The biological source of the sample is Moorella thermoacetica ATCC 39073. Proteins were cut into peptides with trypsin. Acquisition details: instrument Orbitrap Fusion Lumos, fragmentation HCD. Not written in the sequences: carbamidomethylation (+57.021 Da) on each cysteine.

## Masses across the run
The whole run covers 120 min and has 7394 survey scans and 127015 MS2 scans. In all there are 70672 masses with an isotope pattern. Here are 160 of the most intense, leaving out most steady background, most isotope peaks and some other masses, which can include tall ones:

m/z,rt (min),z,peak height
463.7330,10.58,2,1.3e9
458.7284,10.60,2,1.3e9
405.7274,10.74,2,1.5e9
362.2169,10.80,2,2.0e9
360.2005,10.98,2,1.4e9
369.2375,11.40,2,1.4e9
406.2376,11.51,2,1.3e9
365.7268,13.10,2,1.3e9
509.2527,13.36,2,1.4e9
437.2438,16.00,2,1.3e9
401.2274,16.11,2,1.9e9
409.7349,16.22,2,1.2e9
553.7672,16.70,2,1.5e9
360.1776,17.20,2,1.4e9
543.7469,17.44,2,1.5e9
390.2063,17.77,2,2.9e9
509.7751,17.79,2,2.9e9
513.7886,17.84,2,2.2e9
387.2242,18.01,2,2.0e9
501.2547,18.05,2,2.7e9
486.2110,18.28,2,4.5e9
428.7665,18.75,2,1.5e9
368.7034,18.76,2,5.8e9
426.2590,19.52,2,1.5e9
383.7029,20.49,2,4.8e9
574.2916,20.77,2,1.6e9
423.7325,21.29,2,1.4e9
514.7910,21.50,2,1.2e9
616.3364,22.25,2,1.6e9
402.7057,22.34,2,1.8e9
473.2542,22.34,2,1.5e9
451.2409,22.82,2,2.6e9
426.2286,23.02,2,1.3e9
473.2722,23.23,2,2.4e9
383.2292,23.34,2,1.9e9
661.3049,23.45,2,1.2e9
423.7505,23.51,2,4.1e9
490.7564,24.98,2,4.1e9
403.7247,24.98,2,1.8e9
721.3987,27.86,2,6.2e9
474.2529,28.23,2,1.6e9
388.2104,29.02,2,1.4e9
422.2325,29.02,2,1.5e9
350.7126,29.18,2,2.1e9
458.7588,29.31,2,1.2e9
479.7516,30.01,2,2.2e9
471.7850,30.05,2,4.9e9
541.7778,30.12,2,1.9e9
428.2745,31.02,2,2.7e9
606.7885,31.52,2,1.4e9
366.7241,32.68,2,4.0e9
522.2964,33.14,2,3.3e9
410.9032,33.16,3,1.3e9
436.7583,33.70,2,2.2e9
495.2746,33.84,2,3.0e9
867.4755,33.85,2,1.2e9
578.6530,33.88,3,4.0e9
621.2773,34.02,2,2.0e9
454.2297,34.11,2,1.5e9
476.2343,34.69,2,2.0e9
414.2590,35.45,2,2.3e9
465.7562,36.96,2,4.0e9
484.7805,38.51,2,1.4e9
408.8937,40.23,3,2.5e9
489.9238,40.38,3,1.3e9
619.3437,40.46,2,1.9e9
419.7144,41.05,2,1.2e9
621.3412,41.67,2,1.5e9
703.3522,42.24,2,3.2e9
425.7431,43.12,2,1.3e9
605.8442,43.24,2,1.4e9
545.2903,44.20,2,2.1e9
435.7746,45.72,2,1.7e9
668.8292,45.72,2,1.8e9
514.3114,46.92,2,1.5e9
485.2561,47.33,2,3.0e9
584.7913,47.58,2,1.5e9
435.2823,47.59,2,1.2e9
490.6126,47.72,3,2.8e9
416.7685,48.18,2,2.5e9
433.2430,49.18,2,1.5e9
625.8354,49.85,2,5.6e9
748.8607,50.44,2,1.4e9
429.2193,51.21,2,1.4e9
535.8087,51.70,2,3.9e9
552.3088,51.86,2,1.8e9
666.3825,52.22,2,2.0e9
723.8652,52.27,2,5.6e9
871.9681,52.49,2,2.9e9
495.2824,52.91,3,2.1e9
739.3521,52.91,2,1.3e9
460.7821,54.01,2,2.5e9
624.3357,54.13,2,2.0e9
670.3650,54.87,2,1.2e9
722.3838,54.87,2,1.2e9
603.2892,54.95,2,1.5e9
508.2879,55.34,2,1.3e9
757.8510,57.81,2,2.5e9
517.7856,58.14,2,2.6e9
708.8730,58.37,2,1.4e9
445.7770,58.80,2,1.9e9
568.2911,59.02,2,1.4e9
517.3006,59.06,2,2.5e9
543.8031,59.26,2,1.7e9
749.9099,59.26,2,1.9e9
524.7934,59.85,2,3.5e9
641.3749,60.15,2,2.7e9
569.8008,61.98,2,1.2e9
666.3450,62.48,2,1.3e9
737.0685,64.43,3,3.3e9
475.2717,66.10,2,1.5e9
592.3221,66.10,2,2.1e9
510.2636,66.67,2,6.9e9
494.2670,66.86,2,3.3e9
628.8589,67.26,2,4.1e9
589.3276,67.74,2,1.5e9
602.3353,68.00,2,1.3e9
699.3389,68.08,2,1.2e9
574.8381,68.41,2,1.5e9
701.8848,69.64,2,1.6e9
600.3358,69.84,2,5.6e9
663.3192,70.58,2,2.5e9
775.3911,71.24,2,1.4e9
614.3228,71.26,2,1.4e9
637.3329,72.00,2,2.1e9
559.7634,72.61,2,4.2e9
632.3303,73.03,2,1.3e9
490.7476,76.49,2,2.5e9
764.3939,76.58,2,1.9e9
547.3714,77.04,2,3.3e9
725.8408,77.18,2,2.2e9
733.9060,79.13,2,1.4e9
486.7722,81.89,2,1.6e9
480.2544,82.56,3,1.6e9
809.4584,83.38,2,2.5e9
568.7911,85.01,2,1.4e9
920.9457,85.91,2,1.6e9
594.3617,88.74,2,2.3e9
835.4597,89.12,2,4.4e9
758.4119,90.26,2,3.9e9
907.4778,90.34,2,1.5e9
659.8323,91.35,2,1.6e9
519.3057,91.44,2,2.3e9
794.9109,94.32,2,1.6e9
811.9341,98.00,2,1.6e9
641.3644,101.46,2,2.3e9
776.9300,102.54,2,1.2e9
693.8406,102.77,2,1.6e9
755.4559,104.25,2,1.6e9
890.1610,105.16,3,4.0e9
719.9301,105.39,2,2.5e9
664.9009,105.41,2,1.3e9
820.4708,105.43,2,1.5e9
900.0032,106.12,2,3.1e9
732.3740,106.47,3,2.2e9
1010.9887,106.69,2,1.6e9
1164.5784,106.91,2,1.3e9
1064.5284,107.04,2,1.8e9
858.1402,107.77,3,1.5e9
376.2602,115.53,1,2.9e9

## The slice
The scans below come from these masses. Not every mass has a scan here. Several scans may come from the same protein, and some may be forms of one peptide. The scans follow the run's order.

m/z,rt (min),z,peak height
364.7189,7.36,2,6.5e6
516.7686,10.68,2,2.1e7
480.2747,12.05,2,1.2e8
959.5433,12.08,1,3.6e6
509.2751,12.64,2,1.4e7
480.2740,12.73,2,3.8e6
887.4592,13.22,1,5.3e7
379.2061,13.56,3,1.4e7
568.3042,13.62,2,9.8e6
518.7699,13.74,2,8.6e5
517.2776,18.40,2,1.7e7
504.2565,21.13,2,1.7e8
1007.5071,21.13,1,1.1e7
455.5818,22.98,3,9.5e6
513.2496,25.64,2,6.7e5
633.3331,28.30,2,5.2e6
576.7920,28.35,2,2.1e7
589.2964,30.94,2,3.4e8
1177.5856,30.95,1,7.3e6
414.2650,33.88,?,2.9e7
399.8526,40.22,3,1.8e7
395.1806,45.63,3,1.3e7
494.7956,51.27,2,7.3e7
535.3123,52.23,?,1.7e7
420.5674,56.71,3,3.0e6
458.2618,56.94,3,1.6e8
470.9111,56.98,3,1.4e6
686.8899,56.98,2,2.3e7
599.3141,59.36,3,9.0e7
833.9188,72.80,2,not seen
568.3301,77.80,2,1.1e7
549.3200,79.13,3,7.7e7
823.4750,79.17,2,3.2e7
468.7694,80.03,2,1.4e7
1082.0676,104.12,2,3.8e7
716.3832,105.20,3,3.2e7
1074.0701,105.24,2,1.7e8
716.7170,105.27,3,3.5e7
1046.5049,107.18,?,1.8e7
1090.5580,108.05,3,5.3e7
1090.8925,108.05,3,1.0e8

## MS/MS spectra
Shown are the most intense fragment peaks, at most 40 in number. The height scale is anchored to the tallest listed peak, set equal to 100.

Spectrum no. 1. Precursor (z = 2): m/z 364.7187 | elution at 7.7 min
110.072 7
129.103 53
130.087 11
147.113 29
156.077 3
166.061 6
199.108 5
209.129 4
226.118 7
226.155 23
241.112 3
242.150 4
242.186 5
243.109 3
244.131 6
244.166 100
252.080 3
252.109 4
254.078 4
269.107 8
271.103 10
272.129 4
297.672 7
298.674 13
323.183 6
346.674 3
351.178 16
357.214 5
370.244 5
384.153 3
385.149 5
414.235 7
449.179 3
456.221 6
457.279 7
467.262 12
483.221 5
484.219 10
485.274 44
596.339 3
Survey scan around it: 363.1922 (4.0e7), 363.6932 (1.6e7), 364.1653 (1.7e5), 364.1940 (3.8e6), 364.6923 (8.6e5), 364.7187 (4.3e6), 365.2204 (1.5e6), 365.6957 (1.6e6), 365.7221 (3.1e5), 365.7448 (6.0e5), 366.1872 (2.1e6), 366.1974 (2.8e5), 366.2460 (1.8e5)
Peak labels: 147.113 y1 +K, 244.166 y2 +P, 242.150 b3 +AGL, 370.244 b4 +K, 485.274 b5 +D, 129.103 y1-H2O, 130.087 y1-NH3, 226.155 y2-H2O, 467.262 b5-H2O, 457.279 a5, 242.186 int. LK, 244.131 int. KD, 357.214 int. LKD, 414.235 int. GLKD
Proposed sequence: AGLKDPK (0.99)

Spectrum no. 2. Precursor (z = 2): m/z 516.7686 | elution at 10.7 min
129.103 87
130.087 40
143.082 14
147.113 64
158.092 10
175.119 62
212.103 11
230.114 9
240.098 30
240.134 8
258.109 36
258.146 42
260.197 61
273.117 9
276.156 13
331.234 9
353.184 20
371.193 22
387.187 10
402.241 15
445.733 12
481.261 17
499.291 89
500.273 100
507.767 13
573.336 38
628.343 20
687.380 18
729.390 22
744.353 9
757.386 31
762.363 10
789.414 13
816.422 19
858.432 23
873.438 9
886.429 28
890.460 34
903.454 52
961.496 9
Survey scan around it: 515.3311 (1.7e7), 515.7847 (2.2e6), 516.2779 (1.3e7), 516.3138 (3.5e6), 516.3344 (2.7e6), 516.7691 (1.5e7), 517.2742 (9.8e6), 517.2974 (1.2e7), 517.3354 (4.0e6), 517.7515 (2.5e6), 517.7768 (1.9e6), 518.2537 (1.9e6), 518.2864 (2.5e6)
Peak labels: 147.113 y1 +K, 276.156 y2 +E, 789.414 y6, 890.460 y7 +T, 445.733 y7++, 961.496 y8 +A, 143.082 b2 +AA, 628.343 b6, 757.386 b7 +E, 886.429 b8 +E, 129.103 y1-H2O, 130.087 y1-NH3, 258.146 y2-H2O, 387.187 y3-H2O, 873.438 y7-NH3, 729.390 a7, 858.432 a8, 507.767 p-H2O++
Proposed sequence: AATLRDEEK (0.99)

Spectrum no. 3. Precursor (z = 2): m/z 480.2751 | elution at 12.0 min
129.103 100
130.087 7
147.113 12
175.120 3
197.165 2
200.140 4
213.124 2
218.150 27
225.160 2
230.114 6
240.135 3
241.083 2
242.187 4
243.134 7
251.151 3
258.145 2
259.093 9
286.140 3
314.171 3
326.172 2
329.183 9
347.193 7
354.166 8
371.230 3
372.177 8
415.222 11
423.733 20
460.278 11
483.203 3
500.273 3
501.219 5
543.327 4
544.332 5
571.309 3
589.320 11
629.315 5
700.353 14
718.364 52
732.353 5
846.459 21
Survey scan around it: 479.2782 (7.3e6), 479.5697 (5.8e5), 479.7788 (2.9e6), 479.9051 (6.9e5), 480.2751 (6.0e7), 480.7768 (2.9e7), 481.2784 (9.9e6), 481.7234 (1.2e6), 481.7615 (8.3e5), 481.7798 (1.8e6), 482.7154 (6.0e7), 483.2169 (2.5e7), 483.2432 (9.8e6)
Peak labels: 147.113 y1 +K, 218.150 y2 +A, 347.193 y3 +E, 460.278 y4 +L, 589.320 y5 +E, 718.364 y6 +E, 846.459 y7 +K, 423.733 y7++, 242.187 b2 +IK, 371.230 b3 +E, 500.273 b4 +E, 129.103 y1-H2O, 130.087 y1-NH3, 200.140 y2-H2O, 329.183 y3-H2O, 571.309 y5-H2O, 700.353 y6-H2O, 415.222 y7-NH3++, 225.160 b2-NH3, 240.135 int. KE-H2O, 241.083 int. EE-H2O, 243.134 int. EL, 258.145 int. KE, 259.093 int. EE, 314.171 int. LEA, 354.166 int. EEL-H2O, 372.177 int. EEL, 501.219 int. EELE
Proposed sequence: IKEELEAK (0.99)

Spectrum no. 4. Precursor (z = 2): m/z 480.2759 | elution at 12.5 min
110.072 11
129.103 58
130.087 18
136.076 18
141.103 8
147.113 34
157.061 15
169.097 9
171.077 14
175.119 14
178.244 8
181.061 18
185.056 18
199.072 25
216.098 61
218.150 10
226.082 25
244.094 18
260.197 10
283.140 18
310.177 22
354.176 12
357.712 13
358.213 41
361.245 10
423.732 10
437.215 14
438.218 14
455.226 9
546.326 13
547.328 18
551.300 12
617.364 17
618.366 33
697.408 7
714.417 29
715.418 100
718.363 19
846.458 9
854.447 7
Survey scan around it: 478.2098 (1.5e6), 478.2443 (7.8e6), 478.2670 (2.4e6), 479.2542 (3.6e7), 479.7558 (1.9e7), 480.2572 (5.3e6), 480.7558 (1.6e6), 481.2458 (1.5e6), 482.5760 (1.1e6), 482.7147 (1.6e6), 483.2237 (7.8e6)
The same precursor as scan 3 and at about the same time. The peaks in common include scan 3's y1, y2, y6, y7 and y7++.
Peak labels: 147.113 y1 +K, 218.150 y2 +A, 718.363 y6, 846.458 y7 +K, 423.732 y7++, 129.103 y1-H2O, 130.087 y1-NH3
Proposed sequence: IKEELEAK (0.90)
Likely also present: NEPANATLK (2+, m/z 479.25): 244.094 b2, 260.197 y2, 361.245 y3, 546.326 y5, 617.364 y6, 714.417 y7

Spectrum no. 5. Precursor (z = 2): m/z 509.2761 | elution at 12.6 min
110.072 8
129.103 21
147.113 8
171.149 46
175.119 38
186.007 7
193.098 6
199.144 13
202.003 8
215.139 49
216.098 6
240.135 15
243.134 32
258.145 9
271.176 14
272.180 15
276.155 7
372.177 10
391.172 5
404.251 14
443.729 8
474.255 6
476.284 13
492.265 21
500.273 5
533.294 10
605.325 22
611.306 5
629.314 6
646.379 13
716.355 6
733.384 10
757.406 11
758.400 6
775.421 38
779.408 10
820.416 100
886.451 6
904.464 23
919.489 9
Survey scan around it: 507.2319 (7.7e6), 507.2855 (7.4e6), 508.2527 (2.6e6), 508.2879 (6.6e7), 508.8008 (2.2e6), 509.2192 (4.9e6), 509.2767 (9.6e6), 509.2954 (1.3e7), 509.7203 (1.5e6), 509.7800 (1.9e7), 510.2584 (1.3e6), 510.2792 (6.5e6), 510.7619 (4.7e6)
Peak labels: 147.113 y1 +K, 276.155 y2 +E, 404.251 y3 +K, 533.294 y4 +E, 646.379 y5 +L, 775.421 y6 +E, 904.464 y7 +E, 243.134 b2 +LE, 372.177 b3 +E, 129.103 y1-H2O, 258.145 y2-H2O, 757.406 y6-H2O, 758.400 y6-NH3, 886.451 y7-H2O, 443.729 y7-H2O++, 215.139 a2, 500.273 p-H2O++
Proposed sequence: LEELEKEK (0.99)

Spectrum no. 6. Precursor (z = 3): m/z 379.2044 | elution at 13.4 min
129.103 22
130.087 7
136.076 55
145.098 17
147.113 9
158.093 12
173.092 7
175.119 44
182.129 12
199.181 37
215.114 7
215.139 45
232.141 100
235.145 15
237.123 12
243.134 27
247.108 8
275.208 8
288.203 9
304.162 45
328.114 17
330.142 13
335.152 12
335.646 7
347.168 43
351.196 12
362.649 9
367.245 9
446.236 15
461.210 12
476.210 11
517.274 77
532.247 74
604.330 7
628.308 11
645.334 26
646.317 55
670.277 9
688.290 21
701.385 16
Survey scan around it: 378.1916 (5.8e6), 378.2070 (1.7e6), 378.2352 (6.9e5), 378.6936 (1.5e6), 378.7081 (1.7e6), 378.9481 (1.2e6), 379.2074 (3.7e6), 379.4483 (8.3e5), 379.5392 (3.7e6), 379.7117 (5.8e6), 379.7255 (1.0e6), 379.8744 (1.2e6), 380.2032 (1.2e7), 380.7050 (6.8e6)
Peak labels: 147.113 y1 +K, 275.208 y2 +K, 604.330 y5 +DDV, 701.385 y6 +P, 351.196 y6++, 129.103 y1-H2O, 130.087 y1-NH3, 235.145 a2, 136.076 immonium Y
Proposed sequence: VYTAPDDVKK (0.90)
Likely also present: IEAVDGR (2+, m/z 380.20): 175.119 y1, 232.141 y2, 243.134 b2, 347.168 y3, 446.236 y4, 517.274 y5, 646.317 y6

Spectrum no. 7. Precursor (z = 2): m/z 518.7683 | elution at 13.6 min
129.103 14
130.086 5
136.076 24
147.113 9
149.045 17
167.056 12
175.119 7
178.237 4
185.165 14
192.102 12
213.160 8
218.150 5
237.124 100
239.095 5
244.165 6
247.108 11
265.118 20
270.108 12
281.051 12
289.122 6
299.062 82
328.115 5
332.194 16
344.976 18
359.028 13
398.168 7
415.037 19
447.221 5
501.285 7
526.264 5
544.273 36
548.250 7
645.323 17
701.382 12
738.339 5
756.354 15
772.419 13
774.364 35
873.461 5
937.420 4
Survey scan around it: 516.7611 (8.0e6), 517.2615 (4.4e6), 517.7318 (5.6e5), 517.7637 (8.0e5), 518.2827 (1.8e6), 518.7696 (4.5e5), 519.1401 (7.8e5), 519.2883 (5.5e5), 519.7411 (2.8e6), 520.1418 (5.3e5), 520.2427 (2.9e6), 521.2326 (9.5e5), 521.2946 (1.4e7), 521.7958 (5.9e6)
Peak labels: 147.113 y1 +K, 701.382 y6, 772.419 y7 +A, 873.461 y8 +T, 265.118 b2 +YT, 129.103 y1-H2O, 130.086 y1-NH3, 247.108 b2-H2O, 237.124 a2, 328.115 int. PDD, 136.076 immonium Y
Proposed sequence: YTAPDDVKK (0.85)

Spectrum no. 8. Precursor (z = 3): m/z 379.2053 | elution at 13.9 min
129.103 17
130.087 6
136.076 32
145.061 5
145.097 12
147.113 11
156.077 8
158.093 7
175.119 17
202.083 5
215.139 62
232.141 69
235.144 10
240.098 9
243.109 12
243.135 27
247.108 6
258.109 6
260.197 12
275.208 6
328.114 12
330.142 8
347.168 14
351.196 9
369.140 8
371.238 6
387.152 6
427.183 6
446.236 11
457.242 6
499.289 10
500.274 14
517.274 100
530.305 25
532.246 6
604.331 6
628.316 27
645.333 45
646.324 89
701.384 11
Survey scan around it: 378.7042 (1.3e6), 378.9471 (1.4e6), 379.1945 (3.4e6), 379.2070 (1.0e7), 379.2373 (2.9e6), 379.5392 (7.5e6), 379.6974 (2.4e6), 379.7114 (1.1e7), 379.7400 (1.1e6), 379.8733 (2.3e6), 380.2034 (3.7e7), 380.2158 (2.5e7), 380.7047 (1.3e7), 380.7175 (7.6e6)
The same precursor as scan 6 and at about the same time. Recurring here: that scan's y1, y2, y5, y6 and y6++.
Peak labels: 147.113 y1 +K, 275.208 y2 +K, 604.331 y5 +DDV, 701.384 y6 +P, 351.196 y6++, 129.103 y1-H2O, 130.087 y1-NH3, 235.144 a2, 136.076 immonium Y
Proposed sequence: VYTAPDDVKK (0.90)

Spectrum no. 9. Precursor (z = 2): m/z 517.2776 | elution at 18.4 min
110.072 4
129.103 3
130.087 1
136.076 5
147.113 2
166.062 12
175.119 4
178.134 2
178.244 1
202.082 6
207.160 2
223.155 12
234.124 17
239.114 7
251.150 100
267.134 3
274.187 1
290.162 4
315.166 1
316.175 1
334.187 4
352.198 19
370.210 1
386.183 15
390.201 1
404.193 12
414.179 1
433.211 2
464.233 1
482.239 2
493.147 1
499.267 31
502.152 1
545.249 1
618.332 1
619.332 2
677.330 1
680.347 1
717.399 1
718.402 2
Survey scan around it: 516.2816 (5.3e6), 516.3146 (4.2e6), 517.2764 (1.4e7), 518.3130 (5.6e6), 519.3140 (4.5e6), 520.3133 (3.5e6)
Peak labels: no ion series assigned
Proposed sequence: no reliable match

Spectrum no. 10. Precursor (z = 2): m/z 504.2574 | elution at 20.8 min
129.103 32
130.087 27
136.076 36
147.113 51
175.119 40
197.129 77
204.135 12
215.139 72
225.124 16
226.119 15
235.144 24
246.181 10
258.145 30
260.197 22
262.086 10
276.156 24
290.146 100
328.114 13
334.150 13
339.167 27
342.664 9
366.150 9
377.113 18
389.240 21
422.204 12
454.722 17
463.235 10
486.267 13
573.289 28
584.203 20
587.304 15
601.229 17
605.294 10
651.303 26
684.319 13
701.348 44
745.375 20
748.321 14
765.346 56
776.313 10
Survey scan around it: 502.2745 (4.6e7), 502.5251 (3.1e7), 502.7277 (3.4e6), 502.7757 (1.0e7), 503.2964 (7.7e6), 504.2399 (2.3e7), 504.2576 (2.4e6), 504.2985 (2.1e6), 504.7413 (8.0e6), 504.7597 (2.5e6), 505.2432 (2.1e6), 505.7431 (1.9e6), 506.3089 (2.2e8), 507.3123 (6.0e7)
Peak labels: 147.113 y1 +K, 246.181 y2 +V, 573.289 y5 +PDD, 745.375 y7 +TA, 454.722 y8++ +Y, 129.103 y1-H2O, 130.087 y1-NH3, 235.144 a2, 328.114 int. PDD, 136.076 immonium Y
Proposed sequence: VYTAPDDVK (0.99)

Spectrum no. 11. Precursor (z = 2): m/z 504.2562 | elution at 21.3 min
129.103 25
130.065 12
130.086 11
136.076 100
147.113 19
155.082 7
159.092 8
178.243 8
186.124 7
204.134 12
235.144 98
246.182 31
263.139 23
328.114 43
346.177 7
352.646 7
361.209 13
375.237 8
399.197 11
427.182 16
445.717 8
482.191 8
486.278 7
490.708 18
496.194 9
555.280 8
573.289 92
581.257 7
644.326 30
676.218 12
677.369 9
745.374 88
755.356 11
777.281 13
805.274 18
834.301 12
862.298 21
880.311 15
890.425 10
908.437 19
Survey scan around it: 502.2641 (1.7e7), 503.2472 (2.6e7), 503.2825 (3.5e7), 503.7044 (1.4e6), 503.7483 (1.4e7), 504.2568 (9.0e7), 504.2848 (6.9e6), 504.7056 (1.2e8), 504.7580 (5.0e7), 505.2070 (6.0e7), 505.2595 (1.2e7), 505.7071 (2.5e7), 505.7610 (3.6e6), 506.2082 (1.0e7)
The same precursor as scan 10 and at about the same time. The peaks in common include that scan's y1, y2, y5 and y7.
Peak labels: 147.113 y1 +K, 246.182 y2 +V, 361.209 y3 +D, 573.289 y5 +PD, 644.326 y6 +A, 745.374 y7 +T, 908.437 y8 +Y, 263.139 b2 +VY, 129.103 y1-H2O, 130.086 y1-NH3, 555.280 y5-H2O, 890.425 y8-H2O, 445.717 y8-H2O++, 346.177 b3-H2O, 235.144 a2, 328.114 int. PDD, 427.182 int. PDDV, 136.076 immonium Y
Proposed sequence: VYTAPDDVK (0.99)

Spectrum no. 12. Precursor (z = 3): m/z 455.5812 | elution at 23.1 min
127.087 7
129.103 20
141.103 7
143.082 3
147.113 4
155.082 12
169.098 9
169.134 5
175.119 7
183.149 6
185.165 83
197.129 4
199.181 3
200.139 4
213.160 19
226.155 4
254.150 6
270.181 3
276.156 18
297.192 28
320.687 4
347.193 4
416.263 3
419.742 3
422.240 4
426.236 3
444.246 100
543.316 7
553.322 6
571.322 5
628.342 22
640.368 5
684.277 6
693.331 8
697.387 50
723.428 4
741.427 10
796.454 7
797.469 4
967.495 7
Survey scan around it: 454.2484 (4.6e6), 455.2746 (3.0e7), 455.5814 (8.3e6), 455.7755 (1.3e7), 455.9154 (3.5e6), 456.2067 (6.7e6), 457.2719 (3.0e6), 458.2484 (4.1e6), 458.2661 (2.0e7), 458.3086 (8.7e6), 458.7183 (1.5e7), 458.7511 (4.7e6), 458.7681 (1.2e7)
Peak labels: 175.119 y1 +R, 416.263 y4 +AVA, 553.322 y5 +H, 723.428 y7 +AV, 967.495 y9 +DE, 213.160 b2 +VI, 270.181 b3 +G, 185.165 a2
Proposed sequence: VIGQDEAVHAVAR (0.99)
Likely also present: LVGPVPAKE (2+, m/z 455.28): 276.156 y2, 347.193 y3, 444.246 y4, 543.316 y5, 640.368 y6, 697.387 y7, 796.454 y8

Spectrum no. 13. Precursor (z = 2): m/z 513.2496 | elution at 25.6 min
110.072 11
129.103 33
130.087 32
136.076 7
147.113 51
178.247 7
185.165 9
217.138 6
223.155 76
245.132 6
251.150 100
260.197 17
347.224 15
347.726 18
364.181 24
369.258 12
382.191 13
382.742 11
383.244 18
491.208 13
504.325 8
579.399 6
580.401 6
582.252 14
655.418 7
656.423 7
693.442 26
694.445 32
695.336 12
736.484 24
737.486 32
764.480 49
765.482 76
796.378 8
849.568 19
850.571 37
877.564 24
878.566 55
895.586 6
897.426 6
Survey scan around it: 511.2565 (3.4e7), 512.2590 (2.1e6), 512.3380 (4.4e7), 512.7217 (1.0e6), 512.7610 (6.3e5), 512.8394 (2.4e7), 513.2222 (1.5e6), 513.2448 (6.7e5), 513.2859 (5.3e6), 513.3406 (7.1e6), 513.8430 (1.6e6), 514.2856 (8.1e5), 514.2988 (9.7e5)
Peak labels: 582.252 y4, 695.336 y5 +I, 796.378 y6 +T, 897.426 y7 +T, 136.076 immonium Y
Proposed sequence: GATTIDEYR (0.85)

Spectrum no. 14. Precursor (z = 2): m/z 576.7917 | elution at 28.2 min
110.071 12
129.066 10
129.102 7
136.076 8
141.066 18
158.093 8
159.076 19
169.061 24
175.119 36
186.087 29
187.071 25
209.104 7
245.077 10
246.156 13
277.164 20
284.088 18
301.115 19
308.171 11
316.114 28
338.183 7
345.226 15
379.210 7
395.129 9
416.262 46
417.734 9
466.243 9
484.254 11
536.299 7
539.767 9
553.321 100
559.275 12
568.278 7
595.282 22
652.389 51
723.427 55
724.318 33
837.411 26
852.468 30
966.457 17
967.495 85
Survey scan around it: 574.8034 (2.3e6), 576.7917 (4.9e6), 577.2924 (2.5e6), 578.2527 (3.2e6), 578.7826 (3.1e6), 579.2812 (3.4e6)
Against scan 12, the neutral mass is about 212.15 Da lighter. Shared peaks include that scan's y1, y4, y5, y7 and y9.
Peak labels: 175.119 y1 +R, 246.156 y2 +A, 345.226 y3 +V, 416.262 y4 +A, 553.321 y5 +H, 277.164 y5++, 652.389 y6 +V, 723.427 y7 +A, 852.468 y8 +E, 967.495 y9 +D, 484.254 y9++, 186.087 b2 +GQ, 301.115 b3 +D, 536.299 y5-NH3, 417.734 y8-H2O++, 539.767 y10-NH3++, 169.061 b2-NH3, 284.088 b3-NH3, 158.093 a2, 568.278 p-NH3++, 209.104 int. HA, 245.077 int. DE, 308.171 int. AVH, 316.114 int. DEA, 379.210 int. AVHA, 110.071 immonium H
Proposed sequence: GQDEAVHAVAR (0.99)

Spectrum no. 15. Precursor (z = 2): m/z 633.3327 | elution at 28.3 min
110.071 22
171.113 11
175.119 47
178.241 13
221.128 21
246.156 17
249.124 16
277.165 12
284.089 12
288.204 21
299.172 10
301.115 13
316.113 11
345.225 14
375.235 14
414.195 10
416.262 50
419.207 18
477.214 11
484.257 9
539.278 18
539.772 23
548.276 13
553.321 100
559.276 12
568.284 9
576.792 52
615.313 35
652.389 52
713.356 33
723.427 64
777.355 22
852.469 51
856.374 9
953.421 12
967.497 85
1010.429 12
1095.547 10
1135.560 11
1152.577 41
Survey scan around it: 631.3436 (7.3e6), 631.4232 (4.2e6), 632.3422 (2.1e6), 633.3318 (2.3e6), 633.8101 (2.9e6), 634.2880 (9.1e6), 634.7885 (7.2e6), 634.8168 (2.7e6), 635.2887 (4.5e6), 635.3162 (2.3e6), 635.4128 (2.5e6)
Compared with scan 12, this peptide measures about 99.07 Da lighter. Shared peaks include scan 12's y1, y4, y5, y7 and y9. Moved by the same mass: that scan's b3 to 171.113 (b2 here).
Peak labels: 175.119 y1 +R, 246.156 y2 +A, 345.225 y3 +V, 416.262 y4 +A, 553.321 y5 +H, 652.389 y6 +V, 723.427 y7 +A, 852.469 y8 +E, 967.497 y9 +D, 484.257 y9++, 1095.547 y10 +Q, 548.276 y10++, 1152.577 y11 +G, 576.792 y11++, 171.113 b2 +IG, 299.172 b3 +Q, 414.195 b4 +D, 539.278 y10-H2O++, 539.772 y10-NH3++, 568.284 y11-NH3++, 301.115 int. GQD, 316.113 int. DEA, 110.071 immonium H
Proposed sequence: IGQDEAVHAVAR (0.99)

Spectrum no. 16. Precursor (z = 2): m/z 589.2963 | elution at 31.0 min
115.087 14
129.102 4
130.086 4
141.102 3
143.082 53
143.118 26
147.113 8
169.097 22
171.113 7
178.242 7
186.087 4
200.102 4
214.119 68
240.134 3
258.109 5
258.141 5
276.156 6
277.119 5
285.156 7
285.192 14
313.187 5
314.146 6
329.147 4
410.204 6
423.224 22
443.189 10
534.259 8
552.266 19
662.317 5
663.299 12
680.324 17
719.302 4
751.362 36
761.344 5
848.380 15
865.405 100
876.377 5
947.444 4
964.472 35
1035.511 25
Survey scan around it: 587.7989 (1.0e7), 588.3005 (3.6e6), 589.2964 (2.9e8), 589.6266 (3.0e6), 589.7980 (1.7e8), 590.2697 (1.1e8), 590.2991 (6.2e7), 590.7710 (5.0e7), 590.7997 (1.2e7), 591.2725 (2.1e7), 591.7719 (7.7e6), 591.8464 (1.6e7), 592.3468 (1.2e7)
Peak labels: 147.113 y1 +K, 276.156 y2 +E, 423.224 y3 +F, 552.266 y4 +E, 680.324 y5 +Q, 751.362 y6 +A, 865.405 y7 +N, 964.472 y8 +V, 1035.511 y9 +A, 143.082 b2 +AA, 214.119 b3 +A, 313.187 b4 +V, 129.102 y1-H2O, 130.086 y1-NH3, 534.259 y4-H2O, 662.317 y5-H2O, 663.299 y5-NH3, 848.380 y7-NH3, 947.444 y8-NH3, 410.204 b5-NH3, 115.087 a2, 285.192 a4, 143.118 int. AV-CO, 171.113 int. AV, 186.087 int. NA, 200.102 int. AQ, 258.109 int. QE, 277.119 int. EF, 285.156 int. AVN, 314.146 int. NAQ, 329.147 int. AQE, 443.189 int. NAQE
Proposed sequence: AAAVNAQEFEK (0.99)

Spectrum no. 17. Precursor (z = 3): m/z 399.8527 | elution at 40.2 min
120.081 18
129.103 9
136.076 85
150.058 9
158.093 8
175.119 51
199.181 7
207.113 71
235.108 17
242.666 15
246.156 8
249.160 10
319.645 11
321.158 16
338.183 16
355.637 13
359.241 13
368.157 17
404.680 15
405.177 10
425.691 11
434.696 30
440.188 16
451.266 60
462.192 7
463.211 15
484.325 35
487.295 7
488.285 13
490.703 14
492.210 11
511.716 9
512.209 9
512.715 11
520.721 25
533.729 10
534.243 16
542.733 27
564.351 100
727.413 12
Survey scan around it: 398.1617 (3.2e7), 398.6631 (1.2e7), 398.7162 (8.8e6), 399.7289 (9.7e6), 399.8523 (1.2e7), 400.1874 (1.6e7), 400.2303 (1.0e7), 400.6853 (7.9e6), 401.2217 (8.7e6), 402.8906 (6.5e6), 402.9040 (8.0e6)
Peak labels: 175.119 y1 +R, 246.156 y2 +A, 434.696 y8++, 492.210 y9++ +D, 542.733 y10++ +T, 158.093 y1-NH3, 425.691 y8-H2O++, 533.729 y10-H2O++
Proposed sequence: ITDEALEAAAR with a calcium ion in place of two protons (+37.947 Da); the site is not settled (0.90)

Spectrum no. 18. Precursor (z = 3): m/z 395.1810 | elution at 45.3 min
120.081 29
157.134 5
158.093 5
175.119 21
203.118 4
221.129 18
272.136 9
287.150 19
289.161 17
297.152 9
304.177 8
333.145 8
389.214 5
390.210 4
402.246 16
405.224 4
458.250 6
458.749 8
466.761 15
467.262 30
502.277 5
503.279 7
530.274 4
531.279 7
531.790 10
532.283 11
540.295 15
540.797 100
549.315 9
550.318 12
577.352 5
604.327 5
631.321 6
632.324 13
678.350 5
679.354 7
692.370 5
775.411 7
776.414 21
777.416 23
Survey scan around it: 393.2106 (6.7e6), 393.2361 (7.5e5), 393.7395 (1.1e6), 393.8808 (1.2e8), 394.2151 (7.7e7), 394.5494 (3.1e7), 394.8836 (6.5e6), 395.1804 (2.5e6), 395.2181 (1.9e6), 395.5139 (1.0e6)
Peak labels: 175.119 y1 +R, 390.210 y4 +AGS, 158.093 y1-NH3, 157.134 a2
Proposed sequence: AIDLVDEAGSR plus a calcium ion in place of two protons (+37.947 Da), site not determined (0.40)

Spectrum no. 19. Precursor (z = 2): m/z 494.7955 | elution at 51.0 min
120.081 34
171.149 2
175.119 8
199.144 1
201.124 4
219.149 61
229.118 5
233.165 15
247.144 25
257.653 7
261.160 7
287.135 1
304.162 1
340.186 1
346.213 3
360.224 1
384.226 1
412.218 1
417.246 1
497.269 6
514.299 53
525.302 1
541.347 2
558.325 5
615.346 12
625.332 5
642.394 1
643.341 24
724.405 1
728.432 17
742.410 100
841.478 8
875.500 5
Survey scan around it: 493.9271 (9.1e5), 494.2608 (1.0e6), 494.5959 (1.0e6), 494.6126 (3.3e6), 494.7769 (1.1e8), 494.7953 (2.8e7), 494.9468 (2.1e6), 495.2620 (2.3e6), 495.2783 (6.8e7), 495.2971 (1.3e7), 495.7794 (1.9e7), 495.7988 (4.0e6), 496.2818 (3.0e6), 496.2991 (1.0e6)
Peak labels: 360.224 y4, 558.325 y6 +PT, 615.346 y7 +G, 728.432 y8 +L, 875.500 y9 +F, 261.160 b2 +IF, 233.165 a2, 412.218 int. PTGVG, 120.081 immonium F
Proposed sequence: IFLGPTGVGK (0.95)

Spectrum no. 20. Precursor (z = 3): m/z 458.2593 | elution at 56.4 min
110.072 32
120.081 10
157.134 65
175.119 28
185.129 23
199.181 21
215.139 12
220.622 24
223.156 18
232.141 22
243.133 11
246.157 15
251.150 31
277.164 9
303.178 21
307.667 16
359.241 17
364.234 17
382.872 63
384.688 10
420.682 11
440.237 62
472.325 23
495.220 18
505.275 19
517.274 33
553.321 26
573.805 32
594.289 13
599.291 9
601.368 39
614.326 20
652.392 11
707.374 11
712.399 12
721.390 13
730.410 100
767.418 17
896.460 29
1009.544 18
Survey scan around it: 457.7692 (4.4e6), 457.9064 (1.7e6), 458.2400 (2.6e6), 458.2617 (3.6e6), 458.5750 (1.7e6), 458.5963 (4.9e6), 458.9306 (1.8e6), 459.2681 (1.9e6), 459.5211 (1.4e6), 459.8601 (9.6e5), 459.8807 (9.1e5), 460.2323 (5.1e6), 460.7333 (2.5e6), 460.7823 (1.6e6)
Peak labels: 175.119 y1 +R, 303.178 y2 +Q, 440.237 y3 +H, 220.622 y3++, 553.321 y4 +L, 277.164 y4++, 652.392 y5 +V, 767.418 y6 +D, 896.460 y7 +E, 1009.544 y8 +L, 505.275 y8++, 573.805 y9++ +H, 382.872 y9+++, 364.234 b3 +LLH, 721.390 b6 +LED, 199.181 a2, 495.220 int. HLED, 110.072 immonium H
Proposed sequence: LLHLEDVLHQR (0.90)

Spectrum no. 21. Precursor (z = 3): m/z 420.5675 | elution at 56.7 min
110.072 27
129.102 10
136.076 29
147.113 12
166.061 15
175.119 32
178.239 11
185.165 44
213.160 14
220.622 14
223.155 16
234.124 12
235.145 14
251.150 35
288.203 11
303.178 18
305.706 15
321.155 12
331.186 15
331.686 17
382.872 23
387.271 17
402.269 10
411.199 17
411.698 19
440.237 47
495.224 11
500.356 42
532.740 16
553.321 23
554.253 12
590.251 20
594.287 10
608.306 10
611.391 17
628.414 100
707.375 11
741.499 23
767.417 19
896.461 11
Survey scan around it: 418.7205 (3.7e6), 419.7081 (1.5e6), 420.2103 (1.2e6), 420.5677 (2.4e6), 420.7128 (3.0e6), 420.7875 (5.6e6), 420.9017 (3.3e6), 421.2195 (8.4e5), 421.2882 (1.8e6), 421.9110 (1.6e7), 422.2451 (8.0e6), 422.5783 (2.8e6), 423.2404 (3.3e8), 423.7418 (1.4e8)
Relative to scan 20, this peptide measures about 113.08 Da lighter. Shared peaks include scan 20's y1, y2, y3, y3++, y4, y6, y7 and y9+++. Moved by the same mass: that scan's b6 to 608.306 (b5 here).
Peak labels: 175.119 y1 +R, 303.178 y2 +Q, 440.237 y3 +H, 220.622 y3++, 553.321 y4 +L, 767.417 y6 +DV, 896.461 y7 +E, 382.872 y9+++ +HL, 251.150 b2 +LH, 608.306 b5 +LED, 707.375 b6 +V, 223.155 a2, 495.224 int. HLED, 110.072 immonium H
Proposed sequence: LHLEDVLHQR (0.99)

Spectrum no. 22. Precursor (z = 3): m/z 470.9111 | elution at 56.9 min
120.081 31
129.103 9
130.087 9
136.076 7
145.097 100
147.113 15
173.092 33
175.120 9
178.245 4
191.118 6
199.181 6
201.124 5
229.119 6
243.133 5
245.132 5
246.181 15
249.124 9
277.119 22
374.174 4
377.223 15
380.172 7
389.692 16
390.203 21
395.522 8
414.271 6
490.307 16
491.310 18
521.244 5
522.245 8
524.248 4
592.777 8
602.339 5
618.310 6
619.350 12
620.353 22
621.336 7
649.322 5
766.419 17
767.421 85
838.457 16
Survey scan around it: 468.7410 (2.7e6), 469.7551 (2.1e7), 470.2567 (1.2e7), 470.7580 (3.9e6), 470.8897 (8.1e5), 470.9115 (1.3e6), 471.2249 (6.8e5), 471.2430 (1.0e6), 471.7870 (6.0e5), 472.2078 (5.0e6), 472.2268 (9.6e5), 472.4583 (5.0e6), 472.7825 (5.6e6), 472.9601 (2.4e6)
Compared with scan 20, the neutral mass is about 37.96 Da heavier. Shared peaks include that scan's y1 and y6. Shifted by that mass, divided by the ion's charge: scan 20's y8++ to 524.248, y9++ to 592.777, y9+++ to 395.522.
Peak labels: 175.120 y1 +R, 767.421 y6, 524.248 y8++ +LE(ca), 592.777 y9++ +H, 395.522 y9+++, 649.322 y10++ +L, 380.172 b6++, 199.181 a2
Proposed sequence: LLHLEDVLHQR with a calcium ion in place of two protons (+37.947 Da) (unlocalised) (0.90)

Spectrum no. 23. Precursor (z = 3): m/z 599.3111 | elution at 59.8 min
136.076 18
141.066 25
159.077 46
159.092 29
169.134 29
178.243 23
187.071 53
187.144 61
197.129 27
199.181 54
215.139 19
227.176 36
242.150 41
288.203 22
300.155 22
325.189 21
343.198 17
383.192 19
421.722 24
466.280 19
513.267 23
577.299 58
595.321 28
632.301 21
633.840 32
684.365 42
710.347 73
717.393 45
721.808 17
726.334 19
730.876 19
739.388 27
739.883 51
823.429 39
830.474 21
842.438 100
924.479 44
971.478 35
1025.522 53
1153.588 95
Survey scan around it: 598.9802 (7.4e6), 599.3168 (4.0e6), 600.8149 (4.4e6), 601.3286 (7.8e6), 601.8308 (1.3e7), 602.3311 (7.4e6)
Peak labels: 466.280 y3 +YRK, 595.321 y4 +E, 710.347 y5 +D, 823.429 y6 +I, 924.479 y7 +T, 1025.522 y8 +T, 513.267 y8++, 1153.588 y10 +GA, 577.299 y10++, 633.840 y11++ +I, 684.365 y12++ +T, 187.071 b2 +GE, 300.155 b3 +L, 739.388 y13-H2O++, 739.883 y13-NH3++, 159.077 a2, 187.144 int. TI-CO, 197.129 int. TI-H2O, 215.139 int. TI, 242.150 int. LQ, 325.189 int. LQT-H2O, 343.198 int. LQT, 136.076 immonium Y
Proposed sequence: GELQTIGATTIDEYRK via the M+1 peak (0.80); GELQ(deam)TIGATTIDEYRK (0.10)
A deamidated peptide is hard to tell from a heavier isotope of the unmodified one.

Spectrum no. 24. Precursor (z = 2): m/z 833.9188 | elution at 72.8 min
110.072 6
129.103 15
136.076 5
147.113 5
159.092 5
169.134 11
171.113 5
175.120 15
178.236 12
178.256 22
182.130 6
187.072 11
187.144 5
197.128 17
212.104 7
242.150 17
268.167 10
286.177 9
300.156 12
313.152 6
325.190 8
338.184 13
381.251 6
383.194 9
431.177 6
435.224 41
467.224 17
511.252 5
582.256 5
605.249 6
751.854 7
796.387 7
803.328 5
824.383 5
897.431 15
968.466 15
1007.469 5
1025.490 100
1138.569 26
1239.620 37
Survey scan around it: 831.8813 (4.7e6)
Relative to scan 13, this peptide measures about 641.34 Da heavier. The peaks in common include that scan's y4, y6 and y7.
Peak labels: 175.120 y1 +R, 338.184 y2 +Y, 467.224 y3 +E, 582.256 y4 +D, 796.387 y6 +TI, 897.431 y7 +T, 968.466 y8 +A, 1025.490 y9 +G, 1138.569 y10 +I, 1239.620 y11 +T, 187.072 b2 +GE, 300.156 b3 +L, 1007.469 y9-H2O, 511.252 b5-H2O, 171.113 int. IG, 242.150 int. LQ, 136.076 immonium Y
Proposed sequence: GELQTIGATTIDEYR (0.99)

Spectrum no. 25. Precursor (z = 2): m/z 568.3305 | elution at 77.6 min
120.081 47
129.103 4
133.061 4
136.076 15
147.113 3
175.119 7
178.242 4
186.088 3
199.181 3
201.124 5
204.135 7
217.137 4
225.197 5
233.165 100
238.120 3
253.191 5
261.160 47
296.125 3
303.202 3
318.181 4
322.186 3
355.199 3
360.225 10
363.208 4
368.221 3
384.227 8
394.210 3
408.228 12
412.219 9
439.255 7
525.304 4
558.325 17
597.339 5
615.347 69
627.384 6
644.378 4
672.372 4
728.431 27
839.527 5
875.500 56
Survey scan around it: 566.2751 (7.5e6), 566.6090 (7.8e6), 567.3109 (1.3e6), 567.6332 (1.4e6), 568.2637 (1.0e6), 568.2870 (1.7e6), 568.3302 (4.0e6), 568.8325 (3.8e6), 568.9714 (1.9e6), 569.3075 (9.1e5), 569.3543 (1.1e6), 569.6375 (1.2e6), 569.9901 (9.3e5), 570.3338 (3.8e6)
Compared with scan 19, the neutral mass is about 147.07 Da heavier. Shared peaks include that scan's y4, y6, y7, y8 and y9. Shifted by that mass: that scan's b2 to 408.228 (b3 here).
Peak labels: 147.113 y1 +K, 204.135 y2 +G, 303.202 y3 +V, 360.225 y4 +G, 558.325 y6 +PT, 615.347 y7 +G, 728.431 y8 +L, 875.500 y9 +F, 261.160 b2 +FI, 408.228 b3 +F, 129.103 y1-H2O, 597.339 y7-H2O, 233.165 a2, 318.181 int. FLG, 355.199 int. PTGV, 412.219 int. PTGVG, 120.081 immonium F
Proposed sequence: FIFLGPTGVGK (0.99)

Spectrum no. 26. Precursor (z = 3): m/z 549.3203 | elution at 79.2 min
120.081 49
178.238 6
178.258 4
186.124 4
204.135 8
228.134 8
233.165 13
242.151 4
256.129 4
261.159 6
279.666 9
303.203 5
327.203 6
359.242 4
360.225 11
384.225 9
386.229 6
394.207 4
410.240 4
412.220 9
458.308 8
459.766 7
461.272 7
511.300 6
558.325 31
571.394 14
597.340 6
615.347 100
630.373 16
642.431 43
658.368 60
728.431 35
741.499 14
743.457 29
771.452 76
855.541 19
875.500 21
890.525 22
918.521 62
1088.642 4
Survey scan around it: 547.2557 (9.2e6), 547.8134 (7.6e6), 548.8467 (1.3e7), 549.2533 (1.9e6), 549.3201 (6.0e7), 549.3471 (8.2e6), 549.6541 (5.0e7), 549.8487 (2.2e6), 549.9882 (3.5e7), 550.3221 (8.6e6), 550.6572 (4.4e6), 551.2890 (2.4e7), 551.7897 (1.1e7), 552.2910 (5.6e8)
Against scan 25, the neutral mass is about 510.29 Da heavier. The peaks in common include scan 25's y2, y3, y4, y6, y7, y8 and y9. Moved by the same mass: that scan's b2 to 771.452 (b7 here), b3 to 918.521 (b8 here).
Peak labels: 204.135 y2 +GK, 303.203 y3 +V, 360.225 y4 +G, 461.272 y5 +T, 558.325 y6 +P, 279.666 y6++, 615.347 y7 +G, 728.431 y8 +L, 875.500 y9 +F, 511.300 b5, 658.368 b6 +F, 771.452 b7 +I, 386.229 b7++, 918.521 b8 +F, 459.766 b8++, 186.124 y2-H2O, 597.340 y7-H2O, 630.373 a6, 743.457 a7, 890.525 a8, 233.165 int. FI-CO, 256.129 int. GPT, 261.159 int. FI, 412.220 int. PTGVG, 120.081 immonium F
Proposed sequence: RPIGSFIFLGPTGVGK (0.99)
Likely also present: GALNVALVLAR (2+, m/z 548.85): 242.151 b3, 359.242 y3, 458.308 y4, 571.394 y5, 642.431 y6, 741.499 y7, 855.541 y8

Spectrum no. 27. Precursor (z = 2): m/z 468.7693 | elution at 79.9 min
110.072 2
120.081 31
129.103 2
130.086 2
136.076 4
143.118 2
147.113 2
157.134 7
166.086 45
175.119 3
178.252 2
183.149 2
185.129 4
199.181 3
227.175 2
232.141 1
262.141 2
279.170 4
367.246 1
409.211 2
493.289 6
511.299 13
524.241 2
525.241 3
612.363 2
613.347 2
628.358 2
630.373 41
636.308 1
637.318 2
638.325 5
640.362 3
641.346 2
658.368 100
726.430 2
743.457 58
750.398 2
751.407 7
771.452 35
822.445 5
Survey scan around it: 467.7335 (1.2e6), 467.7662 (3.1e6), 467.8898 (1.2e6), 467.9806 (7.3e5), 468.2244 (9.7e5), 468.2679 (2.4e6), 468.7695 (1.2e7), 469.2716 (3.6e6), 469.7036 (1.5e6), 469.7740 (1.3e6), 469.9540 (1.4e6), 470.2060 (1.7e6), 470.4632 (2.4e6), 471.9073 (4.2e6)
Relative to scan 26, the neutral mass is about 709.42 Da lighter. The peaks in common include scan 26's b5, b6 and b7. Shifted by that mass: that scan's y9 to 166.086 (y1 here).
Peak labels: 166.086 y1 +F, 279.170 y2 +I, 367.246 b3 +RPI, 511.299 b5 +GS, 658.368 b6 +F, 771.452 b7 +I, 493.289 b5-H2O, 640.362 b6-H2O, 641.346 b6-NH3, 630.373 a6, 743.457 a7, 120.081 immonium F
Proposed sequence: RPIGSFIF (0.95)

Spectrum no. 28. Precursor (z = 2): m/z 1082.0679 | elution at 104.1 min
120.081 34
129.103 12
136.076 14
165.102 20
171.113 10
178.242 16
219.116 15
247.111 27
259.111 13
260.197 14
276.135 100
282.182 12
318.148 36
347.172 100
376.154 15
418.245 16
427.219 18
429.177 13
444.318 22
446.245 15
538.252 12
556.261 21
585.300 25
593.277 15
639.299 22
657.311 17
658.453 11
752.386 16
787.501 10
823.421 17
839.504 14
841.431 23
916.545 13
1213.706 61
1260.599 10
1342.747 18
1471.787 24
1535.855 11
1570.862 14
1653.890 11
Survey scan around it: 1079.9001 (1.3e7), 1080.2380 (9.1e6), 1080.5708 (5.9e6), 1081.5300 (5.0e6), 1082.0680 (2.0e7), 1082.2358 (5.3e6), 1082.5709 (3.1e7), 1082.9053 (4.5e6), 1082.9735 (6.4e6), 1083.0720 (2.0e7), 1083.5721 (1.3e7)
Peak labels: 260.197 y2 +LK, 444.318 y4 +AI, 658.453 y6 +TI, 787.501 y7 +E, 916.545 y8 +E, 1213.706 y11 +PTV, 1342.747 y12 +E, 1471.787 y13 +E, 1570.862 y14 +V, 276.135 b2 +FQ, 347.172 b3 +A, 446.245 b4 +V, 593.277 b5 +M(ox), 129.103 y1-H2O, 1653.890 y15-CH4SO, 259.111 b2-NH3, 418.245 a4, 171.113 int. AV, 219.116 int. VM(ox)-CO, 247.111 int. VM(ox), 318.148 int. AVM(ox), 376.154 int. M(ox)VE, 427.219 int. EPTV, 556.261 int. PTVEE, 657.311 int. PTVEET, 120.081 immonium F
Proposed sequence: FQAVM(ox)VEEPTVEETIAILK (0.99)

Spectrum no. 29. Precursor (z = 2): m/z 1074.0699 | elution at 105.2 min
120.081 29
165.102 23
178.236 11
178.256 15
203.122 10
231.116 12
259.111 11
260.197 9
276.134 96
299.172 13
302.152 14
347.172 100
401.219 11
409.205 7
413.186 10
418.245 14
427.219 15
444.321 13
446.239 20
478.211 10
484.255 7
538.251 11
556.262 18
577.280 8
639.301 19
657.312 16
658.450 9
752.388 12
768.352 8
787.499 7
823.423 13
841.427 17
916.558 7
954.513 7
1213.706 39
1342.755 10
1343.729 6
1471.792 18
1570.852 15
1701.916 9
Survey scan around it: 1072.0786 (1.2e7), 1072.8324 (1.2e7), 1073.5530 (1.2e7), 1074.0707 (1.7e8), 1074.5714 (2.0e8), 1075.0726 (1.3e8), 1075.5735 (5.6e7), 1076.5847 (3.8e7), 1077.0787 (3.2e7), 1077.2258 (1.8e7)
Against scan 28, this peptide measures about 16.00 Da lighter. Shared peaks include that scan's y2, y4, y6, y7, y11, y12, y13 and y14. Shifted by that mass: scan 28's b5 to 577.280.
Peak labels: 260.197 y2 +LK, 444.321 y4 +AI, 658.450 y6 +TI, 787.499 y7 +E, 1213.706 y11, 1342.755 y12 +E, 1471.792 y13 +E, 1570.852 y14 +V, 1701.916 y15 +M, 276.134 b2 +FQ, 347.172 b3 +A, 446.239 b4 +V, 577.280 b5 +M, 259.111 b2-NH3, 418.245 a4, 203.122 int. VM-CO, 231.116 int. VM, 299.172 int. QAV, 302.152 int. AVM, 401.219 int. AVMV, 427.219 int. EPTV, 556.262 int. PTVEE, 657.312 int. PTVEET, 120.081 immonium F
Proposed sequence: FQAVMVEEPTVEETIAILK (0.99)

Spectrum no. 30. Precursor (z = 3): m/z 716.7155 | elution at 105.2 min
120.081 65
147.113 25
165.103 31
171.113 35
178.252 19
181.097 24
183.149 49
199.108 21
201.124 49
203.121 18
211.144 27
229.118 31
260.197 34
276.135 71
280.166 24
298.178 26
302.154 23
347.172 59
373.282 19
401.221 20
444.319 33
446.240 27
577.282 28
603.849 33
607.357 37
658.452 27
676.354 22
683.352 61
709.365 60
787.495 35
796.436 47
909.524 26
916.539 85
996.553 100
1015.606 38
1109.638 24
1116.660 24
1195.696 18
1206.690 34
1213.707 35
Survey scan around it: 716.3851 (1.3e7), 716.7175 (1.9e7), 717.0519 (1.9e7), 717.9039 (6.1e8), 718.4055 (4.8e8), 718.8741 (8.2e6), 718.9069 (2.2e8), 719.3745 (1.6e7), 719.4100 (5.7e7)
Peak labels: 147.113 y1 +K, 260.197 y2 +L, 373.282 y3 +I, 444.319 y4 +A, 658.452 y6 +TI, 787.495 y7 +E, 916.539 y8 +E, 1015.606 y9 +V, 1116.660 y10 +T, 1213.707 y11 +P, 607.357 y11++, 276.135 b2 +FQ, 347.172 b3 +A, 446.240 b4 +V, 577.282 b5 +M, 676.354 b6 +V, 1195.696 y11-H2O, 171.113 int. AV, 181.097 int. PT-H2O, 199.108 int. PT, 201.124 int. TV, 229.118 int. VE, 280.166 int. PTV-H2O, 298.178 int. PTV, 302.154 int. AVM, 401.221 int. AVMV, 120.081 immonium F
Proposed sequence: FQAVMVEEPTVEETIAILK via the M+1 peak (0.99)

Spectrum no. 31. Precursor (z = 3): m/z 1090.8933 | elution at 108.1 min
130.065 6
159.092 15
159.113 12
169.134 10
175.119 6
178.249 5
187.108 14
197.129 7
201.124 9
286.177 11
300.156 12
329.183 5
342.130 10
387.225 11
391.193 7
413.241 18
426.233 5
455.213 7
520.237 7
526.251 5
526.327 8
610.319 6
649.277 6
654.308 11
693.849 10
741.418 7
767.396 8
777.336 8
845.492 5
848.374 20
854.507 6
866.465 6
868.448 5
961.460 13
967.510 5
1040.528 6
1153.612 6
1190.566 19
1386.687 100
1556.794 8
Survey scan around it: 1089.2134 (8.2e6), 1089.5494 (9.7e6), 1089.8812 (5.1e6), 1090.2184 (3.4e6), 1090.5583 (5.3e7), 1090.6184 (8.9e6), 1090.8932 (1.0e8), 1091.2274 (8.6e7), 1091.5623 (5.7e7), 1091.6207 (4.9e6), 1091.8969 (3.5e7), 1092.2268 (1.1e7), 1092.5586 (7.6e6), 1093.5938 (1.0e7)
Peak labels: 175.119 y1 +R, 391.193 y3 +SE, 520.237 y4 +E, 649.277 y5 +E, 777.336 y6 +Q, 848.374 y7 +A, 961.460 y8 +L, 1190.566 y10 +TQ, 1386.687 y12 +PV, 693.849 y12++, 1556.794 y14 +GI, 187.108 b2 +SV, 286.177 b3 +V, 387.225 b4 +T, 1040.528 b10, 1153.612 b11 +I, 159.113 a2, 169.134 int. PV-CO, 197.129 int. PV, 201.124 int. VT, 300.156 int. DIA, 329.183 int. VTQ, 342.130 int. PED, 426.233 int. PVTQ, 455.213 int. PEDI, 526.251 int. PEDIA, 654.308 int. PEDIAQ, 159.092 immonium W
Proposed sequence: SVVTPEDIAQIVSSWTGIPVTQLAQEESER via the M+1 peak (0.99)

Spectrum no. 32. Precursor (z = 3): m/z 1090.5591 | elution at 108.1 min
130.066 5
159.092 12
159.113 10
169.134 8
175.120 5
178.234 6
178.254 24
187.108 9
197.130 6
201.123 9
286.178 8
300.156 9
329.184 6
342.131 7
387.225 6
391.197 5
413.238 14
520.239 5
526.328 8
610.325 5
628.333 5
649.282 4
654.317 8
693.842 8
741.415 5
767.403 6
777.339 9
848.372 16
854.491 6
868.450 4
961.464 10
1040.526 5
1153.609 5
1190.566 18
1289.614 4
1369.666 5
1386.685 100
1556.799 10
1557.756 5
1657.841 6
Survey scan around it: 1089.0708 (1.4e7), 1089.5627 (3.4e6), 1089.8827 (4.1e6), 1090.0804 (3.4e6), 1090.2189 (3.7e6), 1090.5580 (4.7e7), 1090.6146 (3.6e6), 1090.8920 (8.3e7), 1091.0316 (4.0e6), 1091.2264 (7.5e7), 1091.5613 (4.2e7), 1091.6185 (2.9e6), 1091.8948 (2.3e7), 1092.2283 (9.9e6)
Peak labels: 175.120 y1 +R, 391.197 y3 +SE, 520.239 y4 +E, 649.282 y5 +E, 777.339 y6 +Q, 848.372 y7 +A, 961.464 y8 +L, 1190.566 y10 +TQ, 1289.614 y11 +V, 1386.685 y12 +P, 693.842 y12++, 1556.799 y14 +GI, 1657.841 y15 +T, 187.108 b2 +SV, 286.178 b3 +V, 387.225 b4 +T, 1040.526 b10, 1153.609 b11 +I, 1369.666 y12-NH3, 159.113 a2, 169.134 int. PV-CO, 197.130 int. PV, 201.123 int. VT, 300.156 int. DIA, 329.184 int. VTQ, 342.131 int. PED, 159.092 immonium W
Proposed sequence: SVVTPEDIAQIVSSWTGIPVTQLAQEESER (0.99)

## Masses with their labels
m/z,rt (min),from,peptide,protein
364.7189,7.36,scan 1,AGLKDPK,"ATPases with chaperone activity, ATP-binding subunit (Q2RM39)"
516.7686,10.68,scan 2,AATLRDEEK,"ATPases with chaperone activity, ATP-binding subunit (Q2RM39)"
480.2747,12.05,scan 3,IKEELEAK,"ATPases with chaperone activity, ATP-binding subunit (Q2RM39)"
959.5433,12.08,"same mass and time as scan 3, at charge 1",IKEELEAK,"ATPases with chaperone activity, ATP-binding subunit (Q2RM39)"
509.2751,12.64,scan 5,LEELEKEK,"ATPases with chaperone activity, ATP-binding subunit (Q2RM39)"
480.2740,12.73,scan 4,IKEELEAK,"ATPases with chaperone activity, ATP-binding subunit (Q2RM39)"
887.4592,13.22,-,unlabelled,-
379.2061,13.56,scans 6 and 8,VYTAPDDVKK,"ATPases with chaperone activity, ATP-binding subunit (Q2RM39)"
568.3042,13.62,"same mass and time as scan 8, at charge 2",VYTAPDDVKK,"ATPases with chaperone activity, ATP-binding subunit (Q2RM39)"
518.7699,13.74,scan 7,YTAPDDVKK,"ATPases with chaperone activity, ATP-binding subunit (Q2RM39)"
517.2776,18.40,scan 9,unlabelled,-
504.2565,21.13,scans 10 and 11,VYTAPDDVK,"ATPases with chaperone activity, ATP-binding subunit (Q2RM39)"
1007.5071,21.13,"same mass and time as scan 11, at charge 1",VYTAPDDVK,"ATPases with chaperone activity, ATP-binding subunit (Q2RM39)"
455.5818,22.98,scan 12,VIGQDEAVHAVAR,"ATPases with chaperone activity, ATP-binding subunit (Q2RM39)"
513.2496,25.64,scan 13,GATTIDEYR,"ATPases with chaperone activity, ATP-binding subunit (Q2RM39)"
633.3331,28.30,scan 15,IGQDEAVHAVAR,"ATPases with chaperone activity, ATP-binding subunit (Q2RM39)"
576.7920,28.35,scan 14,GQDEAVHAVAR,"ATPases with chaperone activity, ATP-binding subunit (Q2RM39)"
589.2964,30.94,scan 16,AAAVNAQEFEK,"ATPases with chaperone activity, ATP-binding subunit (Q2RM39)"
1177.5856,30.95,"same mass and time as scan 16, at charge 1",AAAVNAQEFEK,"ATPases with chaperone activity, ATP-binding subunit (Q2RM39)"
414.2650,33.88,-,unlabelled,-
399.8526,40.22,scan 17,ITDEALEAAAR with a calcium ion in place of two protons (+37.947 Da) (unlocalised),"ATPases with chaperone activity, ATP-binding subunit (Q2RM39)"
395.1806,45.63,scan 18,"AIDLVDEAGSR plus a calcium ion in place of two protons (+37.947 Da), site not determined (only a guess)","ATPases with chaperone activity, ATP-binding subunit (Q2RM39), if the peptide is right"
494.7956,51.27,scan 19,IFLGPTGVGK,"ATPases with chaperone activity, ATP-binding subunit (Q2RM39)"
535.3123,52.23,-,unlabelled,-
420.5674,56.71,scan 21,LHLEDVLHQR,"ATPases with chaperone activity, ATP-binding subunit (Q2RM39)"
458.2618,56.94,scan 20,LLHLEDVLHQR,"ATPases with chaperone activity, ATP-binding subunit (Q2RM39)"
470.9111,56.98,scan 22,"LLHLEDVLHQR plus a calcium ion in place of two protons (+37.947 Da), site not determined","ATPases with chaperone activity, ATP-binding subunit (Q2RM39)"
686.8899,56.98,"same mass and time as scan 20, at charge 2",LLHLEDVLHQR,"ATPases with chaperone activity, ATP-binding subunit (Q2RM39)"
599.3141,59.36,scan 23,GELQTIGATTIDEYRK via the M+1 peak (uncertain),"ATPases with chaperone activity, ATP-binding subunit (Q2RM39)"
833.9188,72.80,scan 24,GELQTIGATTIDEYR,"ATPases with chaperone activity, ATP-binding subunit (Q2RM39)"
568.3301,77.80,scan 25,FIFLGPTGVGK,"ATPases with chaperone activity, ATP-binding subunit (Q2RM39)"
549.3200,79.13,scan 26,RPIGSFIFLGPTGVGK,"ATPases with chaperone activity, ATP-binding subunit (Q2RM39)"
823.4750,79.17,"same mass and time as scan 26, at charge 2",RPIGSFIFLGPTGVGK,"ATPases with chaperone activity, ATP-binding subunit (Q2RM39)"
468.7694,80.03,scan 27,RPIGSFIF,"ATPases with chaperone activity, ATP-binding subunit (Q2RM39)"
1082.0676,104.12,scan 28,FQAVM(ox)VEEPTVEETIAILK,"ATPases with chaperone activity, ATP-binding subunit (Q2RM39)"
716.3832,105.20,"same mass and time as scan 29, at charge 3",FQAVMVEEPTVEETIAILK,"ATPases with chaperone activity, ATP-binding subunit (Q2RM39)"
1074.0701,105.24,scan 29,FQAVMVEEPTVEETIAILK,"ATPases with chaperone activity, ATP-binding subunit (Q2RM39)"
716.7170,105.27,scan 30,FQAVMVEEPTVEETIAILK via the M+1 peak,"ATPases with chaperone activity, ATP-binding subunit (Q2RM39)"
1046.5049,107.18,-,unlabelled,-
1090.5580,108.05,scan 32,SVVTPEDIAQIVSSWTGIPVTQLAQEESER,"ATPases with chaperone activity, ATP-binding subunit (Q2RM39)"
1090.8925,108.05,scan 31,SVVTPEDIAQIVSSWTGIPVTQLAQEESER via the M+1 peak,"ATPases with chaperone activity, ATP-binding subunit (Q2RM39)"

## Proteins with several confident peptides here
- Scans 1, 2, 3, 4, 5, 6, 7, 8, 10, 11, 12, 13, 14, 15, 16, 17, 19, 20, 21, 22, 23, 24, 25, 26, 27, 28, 29, 30, 31 and 32: 23 peptides of ATPases with chaperone activity, ATP-binding subunit (Moth_0162, Q2RM39). These scans cover residues 338-353, 365-383, 397-407, 437-446, 451-478, 480-487, 500-553 and 560-582 of its 840 residues. Scan 18 may belong here too.